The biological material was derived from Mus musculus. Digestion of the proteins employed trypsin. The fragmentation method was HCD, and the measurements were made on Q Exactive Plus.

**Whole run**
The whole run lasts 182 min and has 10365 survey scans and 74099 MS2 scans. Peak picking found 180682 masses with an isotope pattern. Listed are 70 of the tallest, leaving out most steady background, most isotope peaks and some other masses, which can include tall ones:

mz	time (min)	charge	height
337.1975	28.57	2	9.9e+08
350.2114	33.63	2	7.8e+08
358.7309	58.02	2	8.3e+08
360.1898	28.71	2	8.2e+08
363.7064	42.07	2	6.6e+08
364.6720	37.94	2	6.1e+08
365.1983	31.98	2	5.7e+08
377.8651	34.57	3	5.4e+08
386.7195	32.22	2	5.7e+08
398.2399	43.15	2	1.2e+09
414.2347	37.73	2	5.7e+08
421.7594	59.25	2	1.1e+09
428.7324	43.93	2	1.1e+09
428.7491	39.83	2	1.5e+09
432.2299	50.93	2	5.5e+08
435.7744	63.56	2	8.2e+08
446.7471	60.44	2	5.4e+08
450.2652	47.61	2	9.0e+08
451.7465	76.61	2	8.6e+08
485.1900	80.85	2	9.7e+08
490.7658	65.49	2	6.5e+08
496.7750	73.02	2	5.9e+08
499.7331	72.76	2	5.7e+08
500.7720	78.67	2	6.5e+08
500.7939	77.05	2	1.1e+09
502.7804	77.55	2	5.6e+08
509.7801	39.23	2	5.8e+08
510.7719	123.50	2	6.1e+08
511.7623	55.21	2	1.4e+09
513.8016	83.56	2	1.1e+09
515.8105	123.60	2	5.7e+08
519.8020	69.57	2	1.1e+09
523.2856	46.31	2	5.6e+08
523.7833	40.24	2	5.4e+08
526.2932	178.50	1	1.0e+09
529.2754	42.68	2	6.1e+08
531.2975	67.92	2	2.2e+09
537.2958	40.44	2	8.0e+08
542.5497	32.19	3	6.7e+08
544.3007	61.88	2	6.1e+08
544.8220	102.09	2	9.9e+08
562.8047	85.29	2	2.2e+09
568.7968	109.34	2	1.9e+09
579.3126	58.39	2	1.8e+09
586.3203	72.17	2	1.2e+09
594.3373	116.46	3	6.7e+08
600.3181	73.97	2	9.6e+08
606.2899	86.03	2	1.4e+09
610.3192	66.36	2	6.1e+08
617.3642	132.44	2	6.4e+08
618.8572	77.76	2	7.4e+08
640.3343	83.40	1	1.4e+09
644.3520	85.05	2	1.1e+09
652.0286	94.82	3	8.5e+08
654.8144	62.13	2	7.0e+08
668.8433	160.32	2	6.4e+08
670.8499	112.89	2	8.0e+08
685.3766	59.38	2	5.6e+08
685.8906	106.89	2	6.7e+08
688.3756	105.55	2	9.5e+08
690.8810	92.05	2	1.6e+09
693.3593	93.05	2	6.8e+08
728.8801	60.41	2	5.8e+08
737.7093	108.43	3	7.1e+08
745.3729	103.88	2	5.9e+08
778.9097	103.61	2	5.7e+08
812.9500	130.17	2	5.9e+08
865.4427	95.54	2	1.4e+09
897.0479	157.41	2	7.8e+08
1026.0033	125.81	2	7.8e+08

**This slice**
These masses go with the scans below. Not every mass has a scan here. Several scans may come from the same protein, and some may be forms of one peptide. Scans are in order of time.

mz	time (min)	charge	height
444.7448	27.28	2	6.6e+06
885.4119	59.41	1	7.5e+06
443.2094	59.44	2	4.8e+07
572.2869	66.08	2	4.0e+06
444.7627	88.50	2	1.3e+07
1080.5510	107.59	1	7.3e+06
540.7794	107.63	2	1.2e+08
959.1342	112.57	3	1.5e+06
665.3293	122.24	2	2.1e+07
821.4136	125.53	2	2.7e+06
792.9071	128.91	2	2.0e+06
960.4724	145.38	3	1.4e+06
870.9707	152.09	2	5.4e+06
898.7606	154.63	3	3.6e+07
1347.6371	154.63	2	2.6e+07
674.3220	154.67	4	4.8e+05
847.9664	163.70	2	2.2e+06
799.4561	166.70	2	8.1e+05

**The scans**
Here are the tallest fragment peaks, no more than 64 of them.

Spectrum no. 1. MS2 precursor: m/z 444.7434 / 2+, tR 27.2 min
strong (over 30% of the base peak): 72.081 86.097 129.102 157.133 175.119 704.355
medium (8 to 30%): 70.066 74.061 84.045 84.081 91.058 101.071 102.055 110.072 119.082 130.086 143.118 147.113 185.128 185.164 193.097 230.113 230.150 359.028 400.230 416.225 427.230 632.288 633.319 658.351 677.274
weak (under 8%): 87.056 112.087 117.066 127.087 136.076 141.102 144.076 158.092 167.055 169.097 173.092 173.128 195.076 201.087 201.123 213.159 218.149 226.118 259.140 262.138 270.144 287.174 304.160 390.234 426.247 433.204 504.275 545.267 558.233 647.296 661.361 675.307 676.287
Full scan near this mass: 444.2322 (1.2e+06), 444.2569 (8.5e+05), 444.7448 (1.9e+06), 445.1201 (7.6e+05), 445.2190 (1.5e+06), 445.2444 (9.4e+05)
Rank 1: ALAENSGVK (prob. 0.99)
Interpreted peaks:
  147.113 y1
  390.234 y4
  504.275 y5
  633.319 y6
  704.355 y7
  185.128 b2
  129.102 y1-H2O
  130.086 y1-NH3
  157.133 a2
  72.081 Imm-V
  84.045 Imm-E-H2O
  84.081 Imm-K-NH3
  86.097 Imm-L/I
  87.056 Imm-N
  102.055 Imm-E

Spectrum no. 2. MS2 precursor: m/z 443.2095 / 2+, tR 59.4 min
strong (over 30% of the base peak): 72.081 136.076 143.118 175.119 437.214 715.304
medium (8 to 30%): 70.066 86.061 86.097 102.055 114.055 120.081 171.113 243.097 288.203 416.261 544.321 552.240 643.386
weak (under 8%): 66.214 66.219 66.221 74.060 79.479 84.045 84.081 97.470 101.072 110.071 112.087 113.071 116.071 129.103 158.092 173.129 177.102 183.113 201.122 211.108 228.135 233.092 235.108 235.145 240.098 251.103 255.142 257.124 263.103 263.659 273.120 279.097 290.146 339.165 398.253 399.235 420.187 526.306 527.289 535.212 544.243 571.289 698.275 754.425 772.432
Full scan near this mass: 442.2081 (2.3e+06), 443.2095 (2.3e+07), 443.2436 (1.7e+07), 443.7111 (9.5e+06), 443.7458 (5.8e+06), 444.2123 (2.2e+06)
Rank 1: AVYDFDR (prob. 0.99)
Interpreted peaks:
  175.119 y1
  290.146 y2
  437.214 y3
  552.240 y4
  715.304 y5
  171.113 b2
  158.092 y1-NH3
  273.120 y2-NH3
  420.187 y3-NH3
  535.212 y4-NH3
  698.275 y5-NH3
  143.118 a2
  235.108 int. DF-CO
  251.103 int. YD-CO
  263.103 int. DF
  279.097 int. YD
  72.081 Imm-V
  112.087 Imm-R-NH3
  120.081 Imm-F
  136.076 Imm-Y

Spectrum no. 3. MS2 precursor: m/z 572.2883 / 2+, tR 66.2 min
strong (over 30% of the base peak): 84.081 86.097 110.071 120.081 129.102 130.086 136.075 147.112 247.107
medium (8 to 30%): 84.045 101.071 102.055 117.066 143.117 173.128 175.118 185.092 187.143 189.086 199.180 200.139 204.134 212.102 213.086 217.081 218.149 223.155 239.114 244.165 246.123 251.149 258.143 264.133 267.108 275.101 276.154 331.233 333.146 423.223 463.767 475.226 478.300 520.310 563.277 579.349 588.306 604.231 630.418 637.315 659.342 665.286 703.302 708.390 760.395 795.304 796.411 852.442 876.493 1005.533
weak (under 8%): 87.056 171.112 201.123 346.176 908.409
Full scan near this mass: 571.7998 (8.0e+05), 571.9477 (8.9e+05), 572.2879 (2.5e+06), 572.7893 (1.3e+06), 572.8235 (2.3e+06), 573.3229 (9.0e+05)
Rank 1: QYGSETFLAK (prob. 0.99)
Interpreted peaks:
  147.112 y1
  218.149 y2
  331.233 y3
  478.300 y4
  579.349 y5
  708.390 y6
  852.442 y8
  129.102 y1-H2O
  130.086 y1-NH3
  200.139 y2-H2O
  201.123 y2-NH3
  275.101 b2-NH3
  908.409 b8-H2O
  101.071 a1
  264.133 a2
  563.277 parent-H2O++
  189.086 int. SE-CO
  217.081 int. SE
  84.045 Imm-E-H2O
  84.081 Imm-K-NH3
  86.097 Imm-L/I
  102.055 Imm-E
  120.081 Imm-F
  136.075 Imm-Y

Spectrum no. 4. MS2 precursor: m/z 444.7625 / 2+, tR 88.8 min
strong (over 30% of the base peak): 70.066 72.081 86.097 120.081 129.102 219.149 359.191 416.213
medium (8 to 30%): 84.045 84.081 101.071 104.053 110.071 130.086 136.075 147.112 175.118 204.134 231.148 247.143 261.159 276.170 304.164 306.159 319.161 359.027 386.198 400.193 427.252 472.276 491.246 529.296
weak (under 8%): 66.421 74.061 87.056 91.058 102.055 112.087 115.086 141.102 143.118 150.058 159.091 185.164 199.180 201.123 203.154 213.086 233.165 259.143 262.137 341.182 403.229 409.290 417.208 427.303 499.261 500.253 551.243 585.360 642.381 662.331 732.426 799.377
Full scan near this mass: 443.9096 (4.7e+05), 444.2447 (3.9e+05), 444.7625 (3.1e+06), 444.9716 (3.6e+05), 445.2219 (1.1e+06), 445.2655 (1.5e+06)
Rank 1: (+57.02)-VFLLPDK (prob. 0.75)
Interpreted peaks:
  147.112 y1
  262.137 y2
  359.191 y3
  472.276 y4
  585.360 y5
  732.426 y6
  304.164 b2
  130.086 y1-NH3
  341.182 y3-H2O
  129.102 a1
  276.170 a2
  213.086 int. PD
  233.165 int. FL-CO
  261.159 int. FL
  70.066 Imm-P
  72.081 Imm-V
  84.081 Imm-K-NH3
  86.097 Imm-L/I
  120.081 Imm-F

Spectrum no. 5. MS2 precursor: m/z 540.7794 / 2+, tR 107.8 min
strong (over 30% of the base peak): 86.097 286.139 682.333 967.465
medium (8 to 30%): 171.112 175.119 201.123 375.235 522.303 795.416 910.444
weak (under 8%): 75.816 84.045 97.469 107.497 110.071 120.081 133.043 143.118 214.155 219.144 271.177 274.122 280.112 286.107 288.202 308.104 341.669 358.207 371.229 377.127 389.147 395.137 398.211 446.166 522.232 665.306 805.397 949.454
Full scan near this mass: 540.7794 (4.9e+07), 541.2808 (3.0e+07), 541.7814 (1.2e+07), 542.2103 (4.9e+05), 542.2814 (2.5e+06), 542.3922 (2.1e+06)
Rank 1: LGDIC(+57.02)FSLR (prob. 0.99)
Interpreted peaks:
  175.119 y1
  288.202 y2
  375.235 y3
  522.303 y4
  682.333 y5
  341.669 y5++
  795.416 y6
  398.211 y6++
  910.444 y7
  967.465 y8
  171.112 b2
  286.139 b3
  271.177 y2-NH3
  358.207 y3-NH3
  665.306 y5-NH3
  949.454 y8-H2O
  143.118 a2
  201.123 int. SL
  274.122 int. IC(+57.02)
  280.112 int. C(+57.02)F-CO
  308.104 int. C(+57.02)F
  377.127 int. C(+57.02)FS-H2O
  389.147 int. DIC(+57.02)
  395.137 int. C(+57.02)FS
  86.097 Imm-L/I
  120.081 Imm-F
  133.043 Imm-C(cam)

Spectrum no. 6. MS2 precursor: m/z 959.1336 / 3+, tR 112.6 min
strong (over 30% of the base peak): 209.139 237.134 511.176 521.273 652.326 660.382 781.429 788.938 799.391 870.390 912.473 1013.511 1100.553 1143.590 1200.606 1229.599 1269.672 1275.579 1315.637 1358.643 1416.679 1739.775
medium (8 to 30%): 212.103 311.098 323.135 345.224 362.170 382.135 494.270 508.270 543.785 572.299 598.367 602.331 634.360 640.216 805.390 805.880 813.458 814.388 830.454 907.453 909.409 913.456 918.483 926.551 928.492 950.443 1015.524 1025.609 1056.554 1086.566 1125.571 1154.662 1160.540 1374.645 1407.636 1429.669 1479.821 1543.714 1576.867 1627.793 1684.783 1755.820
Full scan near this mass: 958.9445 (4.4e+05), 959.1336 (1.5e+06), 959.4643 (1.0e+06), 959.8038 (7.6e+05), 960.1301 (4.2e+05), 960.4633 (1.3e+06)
Rank 1: HDIIGEFKVPM(+15.99)NTVDFGHVTEEWR selected as M+3 (prob. 0.40)
Interpreted peaks:
  1160.540 y9
  1275.579 y10
  1374.645 y11
  799.391 b14++
  950.443 b17-NH3++

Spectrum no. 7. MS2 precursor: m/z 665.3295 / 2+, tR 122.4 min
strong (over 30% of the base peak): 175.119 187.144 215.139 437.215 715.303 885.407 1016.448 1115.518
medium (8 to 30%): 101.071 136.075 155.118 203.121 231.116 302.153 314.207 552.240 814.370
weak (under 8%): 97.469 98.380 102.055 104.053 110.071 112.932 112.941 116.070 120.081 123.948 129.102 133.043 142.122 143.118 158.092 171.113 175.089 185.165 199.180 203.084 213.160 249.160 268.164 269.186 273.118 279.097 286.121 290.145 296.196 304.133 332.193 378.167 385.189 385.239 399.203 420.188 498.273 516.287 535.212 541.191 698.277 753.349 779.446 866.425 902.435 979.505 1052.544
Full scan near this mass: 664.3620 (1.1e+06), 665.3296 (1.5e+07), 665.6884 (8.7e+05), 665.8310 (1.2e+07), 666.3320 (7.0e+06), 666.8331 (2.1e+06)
Relative to scan 2, this peptide measures about 444.24 Da heavier. Shared peaks include that scan's y1, y2, y3, y4 and y5.
Rank 1: TLVMAVYDFDR (prob. 0.99)
Interpreted peaks:
  175.119 y1
  290.145 y2
  437.215 y3
  552.240 y4
  715.303 y5
  814.370 y6
  885.407 y7
  1016.448 y8
  1115.518 y9
  215.139 b2
  314.207 b3
  516.287 b5
  158.092 y1-NH3
  273.118 y2-NH3
  420.188 y3-NH3
  535.212 y4-NH3
  698.277 y5-NH3
  296.196 b3-H2O
  498.273 b5-H2O
  187.144 a2
  143.118 int. AV-CO
  171.113 int. AV
  175.089 int. MA-CO
  185.165 int. LV-CO
  203.084 int. MA
  203.121 int. VM-CO
  213.160 int. LV
  231.116 int. VM
  279.097 int. YD
  302.153 int. VMA
  378.167 int. VYD
  541.191 int. YDFD
  104.053 Imm-M
  120.081 Imm-F
  136.075 Imm-Y

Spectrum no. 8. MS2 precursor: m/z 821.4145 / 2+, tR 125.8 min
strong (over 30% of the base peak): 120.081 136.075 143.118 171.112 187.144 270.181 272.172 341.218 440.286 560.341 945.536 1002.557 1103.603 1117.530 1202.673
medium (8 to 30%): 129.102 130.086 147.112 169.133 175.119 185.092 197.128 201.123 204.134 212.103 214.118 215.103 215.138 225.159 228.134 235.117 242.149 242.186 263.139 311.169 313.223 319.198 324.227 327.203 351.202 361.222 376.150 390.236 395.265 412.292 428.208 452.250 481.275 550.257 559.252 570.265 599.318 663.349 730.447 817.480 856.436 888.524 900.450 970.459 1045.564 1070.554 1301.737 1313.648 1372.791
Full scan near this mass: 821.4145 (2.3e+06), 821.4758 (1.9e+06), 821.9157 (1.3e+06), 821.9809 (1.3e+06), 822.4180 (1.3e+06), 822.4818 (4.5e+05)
Rank 1: no peptide assigned

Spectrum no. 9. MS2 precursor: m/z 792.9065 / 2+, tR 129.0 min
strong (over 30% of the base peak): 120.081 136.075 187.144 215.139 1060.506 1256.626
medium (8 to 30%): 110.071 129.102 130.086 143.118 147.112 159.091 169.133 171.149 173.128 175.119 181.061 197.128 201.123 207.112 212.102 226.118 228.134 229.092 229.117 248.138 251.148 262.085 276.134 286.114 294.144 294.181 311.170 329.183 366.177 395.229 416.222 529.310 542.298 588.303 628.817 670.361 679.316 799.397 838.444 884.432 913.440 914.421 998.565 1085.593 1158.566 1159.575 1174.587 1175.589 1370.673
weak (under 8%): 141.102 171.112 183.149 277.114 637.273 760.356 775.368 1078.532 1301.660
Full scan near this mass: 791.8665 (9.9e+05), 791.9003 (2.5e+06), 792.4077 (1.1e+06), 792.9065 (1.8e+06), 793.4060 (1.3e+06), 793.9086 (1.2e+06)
Rank 1: TLNPVFNEQFTFK (prob. 0.99)
Interpreted peaks:
  147.112 y1
  294.181 y2
  395.229 y3
  542.298 y4
  670.361 y5
  799.397 y6
  913.440 y7
  1060.506 y8
  1159.575 y9
  1256.626 y10
  628.817 y10++
  1370.673 y11
  215.139 b2
  329.183 b3
  129.102 y1-H2O
  130.086 y1-NH3
  197.128 b2-H2O
  311.170 b3-H2O
  187.144 a2
  212.102 int. NP
  228.134 int. LN
  248.138 int. QF-CO
  276.134 int. QF
  120.081 Imm-F

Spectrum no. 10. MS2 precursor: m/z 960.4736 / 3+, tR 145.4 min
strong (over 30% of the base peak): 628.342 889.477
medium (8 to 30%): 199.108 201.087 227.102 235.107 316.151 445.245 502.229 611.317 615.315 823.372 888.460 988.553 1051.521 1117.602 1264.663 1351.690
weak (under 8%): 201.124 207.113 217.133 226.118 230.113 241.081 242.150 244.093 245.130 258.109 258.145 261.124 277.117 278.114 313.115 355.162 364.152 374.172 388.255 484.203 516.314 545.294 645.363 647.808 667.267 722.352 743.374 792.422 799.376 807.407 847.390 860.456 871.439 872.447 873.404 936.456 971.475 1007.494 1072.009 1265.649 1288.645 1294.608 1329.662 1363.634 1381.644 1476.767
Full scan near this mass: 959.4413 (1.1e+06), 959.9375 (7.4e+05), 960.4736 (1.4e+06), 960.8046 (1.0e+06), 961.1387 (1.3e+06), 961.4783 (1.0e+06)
Rank 1: K(+57.02)NTLNPYYNESFSFEVPFEQIQK (prob. 0.20) / (+57.02)-KNTLNPYYNESFSFEVPFEQIQK (prob. 0.20)
These differ only in where the modification sits.
Interpreted peaks for the leading candidate:
  388.255 y3
  516.314 y4
  645.363 y5
  792.422 y6
  889.477 y7
  445.245 y7++
  988.553 y8
  1117.602 y9
  1264.663 y10
  1351.690 y11
  628.342 b5
  888.460 b7
  1051.521 b8
  1294.608 b10
  647.808 b10++
  1381.644 b11
  258.145 y2-NH3
  872.447 y7-NH3
  611.317 b5-NH3
  871.439 b7-NH3
  1363.634 b11-H2O
  799.376 b13-H2O++
  873.404 b14-NH3++
  207.113 int. SF-CO
  217.133 int. PF-CO
  230.113 int. EQ-CO
  235.107 int. SF
  242.150 int. QI
  244.093 int. NE
  245.130 int. PF
  258.109 int. EQ
  261.124 int. PY
  277.117 int. FE
  278.114 int. YN
  364.152 int. ESF
  374.172 int. PFE
  502.229 int. PFEQ
  615.315 int. PFEQI
  743.374 int. PFEQIQ

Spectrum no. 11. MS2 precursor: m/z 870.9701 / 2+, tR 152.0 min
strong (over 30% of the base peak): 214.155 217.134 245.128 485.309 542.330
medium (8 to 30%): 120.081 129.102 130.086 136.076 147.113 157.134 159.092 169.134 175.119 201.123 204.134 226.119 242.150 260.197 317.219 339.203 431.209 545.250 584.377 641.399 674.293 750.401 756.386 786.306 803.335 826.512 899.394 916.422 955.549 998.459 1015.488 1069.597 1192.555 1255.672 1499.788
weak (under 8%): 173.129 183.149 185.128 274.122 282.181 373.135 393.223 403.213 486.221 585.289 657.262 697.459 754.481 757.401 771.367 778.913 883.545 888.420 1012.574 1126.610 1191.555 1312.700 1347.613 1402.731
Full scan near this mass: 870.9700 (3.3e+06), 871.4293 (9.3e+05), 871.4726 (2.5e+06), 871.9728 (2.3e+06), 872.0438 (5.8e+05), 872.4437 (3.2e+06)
Rank 1: unassigned

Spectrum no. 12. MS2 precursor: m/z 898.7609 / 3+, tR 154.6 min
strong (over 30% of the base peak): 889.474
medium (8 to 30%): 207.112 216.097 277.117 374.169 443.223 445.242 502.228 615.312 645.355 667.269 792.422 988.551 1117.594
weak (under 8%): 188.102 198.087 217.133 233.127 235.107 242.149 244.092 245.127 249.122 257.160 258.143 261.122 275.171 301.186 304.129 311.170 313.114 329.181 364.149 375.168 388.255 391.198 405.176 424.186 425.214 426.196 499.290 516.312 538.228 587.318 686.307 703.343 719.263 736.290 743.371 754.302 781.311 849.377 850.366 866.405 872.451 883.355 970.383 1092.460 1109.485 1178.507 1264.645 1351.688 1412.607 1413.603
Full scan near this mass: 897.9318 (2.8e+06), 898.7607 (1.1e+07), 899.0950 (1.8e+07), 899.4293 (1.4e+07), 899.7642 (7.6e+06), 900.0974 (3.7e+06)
Rank 1: NTLNPYYNESFSFEVPFEQIQK (prob. 0.99)
Interpreted peaks:
  275.171 y2
  388.255 y3
  516.312 y4
  645.355 y5
  792.422 y6
  889.474 y7
  445.242 y7++
  988.551 y8
  1117.594 y9
  1264.645 y10
  1351.688 y11
  216.097 b2
  329.181 b3
  443.223 b4
  703.343 b6
  866.405 b7
  1109.485 b9
  257.160 y2-H2O
  258.143 y2-NH3
  499.290 y4-NH3
  872.451 y7-NH3
  198.087 b2-H2O
  311.170 b3-H2O
  425.214 b4-H2O
  426.196 b4-NH3
  686.307 b6-NH3
  849.377 b7-NH3
  1092.460 b9-NH3
  1178.507 b10-H2O
  1412.607 b12-H2O
  1413.603 b12-NH3
  188.102 a2
  301.186 a3
  207.112 int. SF-CO
  217.133 int. PF-CO
  233.127 int. PY-CO
  235.107 int. SF
  242.149 int. QI
  244.092 int. NE
  245.127 int. PF
  249.122 int. FE-CO
  261.122 int. PY
  277.117 int. FE
  364.149 int. ESF
  374.169 int. PFE
  375.168 int. NPY
  405.176 int. FEQ
  424.186 int. PYY
  502.228 int. PFEQ
  538.228 int. NPYY
  615.312 int. PFEQI
  667.269 int. PYYNE
  743.371 int. PFEQIQ
  754.302 int. PYYNES

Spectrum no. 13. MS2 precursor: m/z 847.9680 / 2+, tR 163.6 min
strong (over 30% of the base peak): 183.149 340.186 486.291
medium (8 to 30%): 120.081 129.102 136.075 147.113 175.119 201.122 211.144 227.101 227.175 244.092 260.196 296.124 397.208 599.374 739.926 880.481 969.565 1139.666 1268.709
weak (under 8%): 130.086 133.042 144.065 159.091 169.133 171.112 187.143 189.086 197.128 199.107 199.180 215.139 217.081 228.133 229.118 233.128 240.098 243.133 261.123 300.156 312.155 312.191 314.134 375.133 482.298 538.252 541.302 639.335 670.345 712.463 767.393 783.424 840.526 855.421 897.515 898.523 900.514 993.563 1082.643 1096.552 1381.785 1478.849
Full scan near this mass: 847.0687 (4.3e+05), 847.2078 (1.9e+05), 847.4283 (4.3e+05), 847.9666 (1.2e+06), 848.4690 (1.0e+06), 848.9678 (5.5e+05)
Rank 1: DTPLEGLEQLLPELK (prob. 0.99)
Interpreted peaks:
  147.113 y1
  260.196 y2
  486.291 y4
  599.374 y5
  712.463 y6
  840.526 y7
  969.565 y8
  1082.643 y9
  1139.666 y10
  1268.709 y11
  1381.785 y12
  1478.849 y13
  739.926 y13++
  217.081 b2
  314.134 b3
  1096.552 b10
  129.102 y1-H2O
  130.086 y1-NH3
  296.124 b3-H2O
  538.252 b5-H2O
  189.086 a2
  171.112 int. GL
  183.149 int. PL-CO
  199.107 int. TP
  199.180 int. LL-CO
  211.144 int. PL
  215.139 int. LE-CO
  227.101 int. PE
  227.175 int. LL
  243.133 int. LE
  300.156 int. LEG
  312.191 int. TPL
  340.186 int. PLE
  397.208 int. PLEG
  639.335 int. PLEGLE

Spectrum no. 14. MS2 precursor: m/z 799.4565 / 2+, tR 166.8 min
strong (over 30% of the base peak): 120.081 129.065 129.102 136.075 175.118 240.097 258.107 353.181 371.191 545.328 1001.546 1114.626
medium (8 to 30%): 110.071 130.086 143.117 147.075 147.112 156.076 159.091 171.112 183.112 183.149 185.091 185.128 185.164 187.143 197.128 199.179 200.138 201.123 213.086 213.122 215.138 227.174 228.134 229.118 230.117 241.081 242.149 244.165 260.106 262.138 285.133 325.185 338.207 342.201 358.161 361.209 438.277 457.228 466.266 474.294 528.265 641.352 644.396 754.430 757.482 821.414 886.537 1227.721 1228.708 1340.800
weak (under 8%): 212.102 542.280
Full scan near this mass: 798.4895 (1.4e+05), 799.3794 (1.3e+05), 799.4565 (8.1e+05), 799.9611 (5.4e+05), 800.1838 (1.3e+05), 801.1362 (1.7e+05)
Rank 1: EQLLLDELVALVDK (prob. 0.99)
Interpreted peaks:
  147.112 y1
  262.138 y2
  361.209 y3
  474.294 y4
  545.328 y5
  644.396 y6
  757.482 y7
  1001.546 y9
  1114.626 y10
  1227.721 y11
  1340.800 y12
  258.107 b2
  371.191 b3
  129.102 y1-H2O
  130.086 y1-NH3
  240.097 b2-H2O
  241.081 b2-NH3
  353.181 b3-H2O
  466.266 b4-H2O
  230.117 a2
  143.117 int. VA-CO
  171.112 int. VA
  185.128 int. AL
  199.179 int. LL-CO
  201.123 int. LD-CO
  227.174 int. LL
  229.118 int. LD
  242.149 int. QL
  342.201 int. LLD
  358.161 int. LDE
  457.228 int. DELV

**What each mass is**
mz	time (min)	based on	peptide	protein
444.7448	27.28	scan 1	ALAENSGVK	Cct8
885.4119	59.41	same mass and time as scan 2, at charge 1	AVYDFDR	Syt1 (or a close relative)
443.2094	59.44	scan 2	AVYDFDR	Syt1 (or a close relative)
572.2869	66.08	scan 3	QYGSETFLAK	Cct8
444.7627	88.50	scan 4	(+57.02)-VFLLPDK (uncertain)	Syt1 (or a close relative), if the peptide is right
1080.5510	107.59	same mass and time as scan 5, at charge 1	LGDIC(+57.02)FSLR	Syt1 (or a close relative)
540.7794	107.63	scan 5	LGDIC(+57.02)FSLR	Syt1 (or a close relative)
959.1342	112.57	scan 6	HDIIGEFKVPM(+15.99)NTVDFGHVTEEWR selected as M+3 (only a guess)	Syt1, if the peptide is right
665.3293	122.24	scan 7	TLVMAVYDFDR	Syt1
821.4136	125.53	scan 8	unknown	-
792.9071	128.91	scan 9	TLNPVFNEQFTFK	Syt1
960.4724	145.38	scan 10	K(+57.02)NTLNPYYNESFSFEVPFEQIQK (only a guess)	Syt1, if the peptide is right
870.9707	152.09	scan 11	unknown	-
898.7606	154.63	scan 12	NTLNPYYNESFSFEVPFEQIQK	Syt1
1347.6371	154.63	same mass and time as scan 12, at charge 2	NTLNPYYNESFSFEVPFEQIQK	Syt1
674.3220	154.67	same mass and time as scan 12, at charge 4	NTLNPYYNESFSFEVPFEQIQK	Syt1
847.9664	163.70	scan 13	DTPLEGLEQLLPELK	Tmem143
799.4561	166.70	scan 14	EQLLLDELVALVDK	Ehbp1

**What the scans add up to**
- Scans 1 and 3: 2 peptides of T-complex protein 1 subunit theta (Cct8, P42932). These scans cover residues 172-181 and 451-459 of its 548 residues.
- Scans 2, 5, 7, 9 and 12: 5 peptides of Synaptotagmin-1 (Syt1, P46096). These scans cover residues 201-213, 223-233, 273-281 and 333-354 of its 421 residues. 2 of the peptides could also come from a close relative. Scans 4, 6 and 10 may belong here too.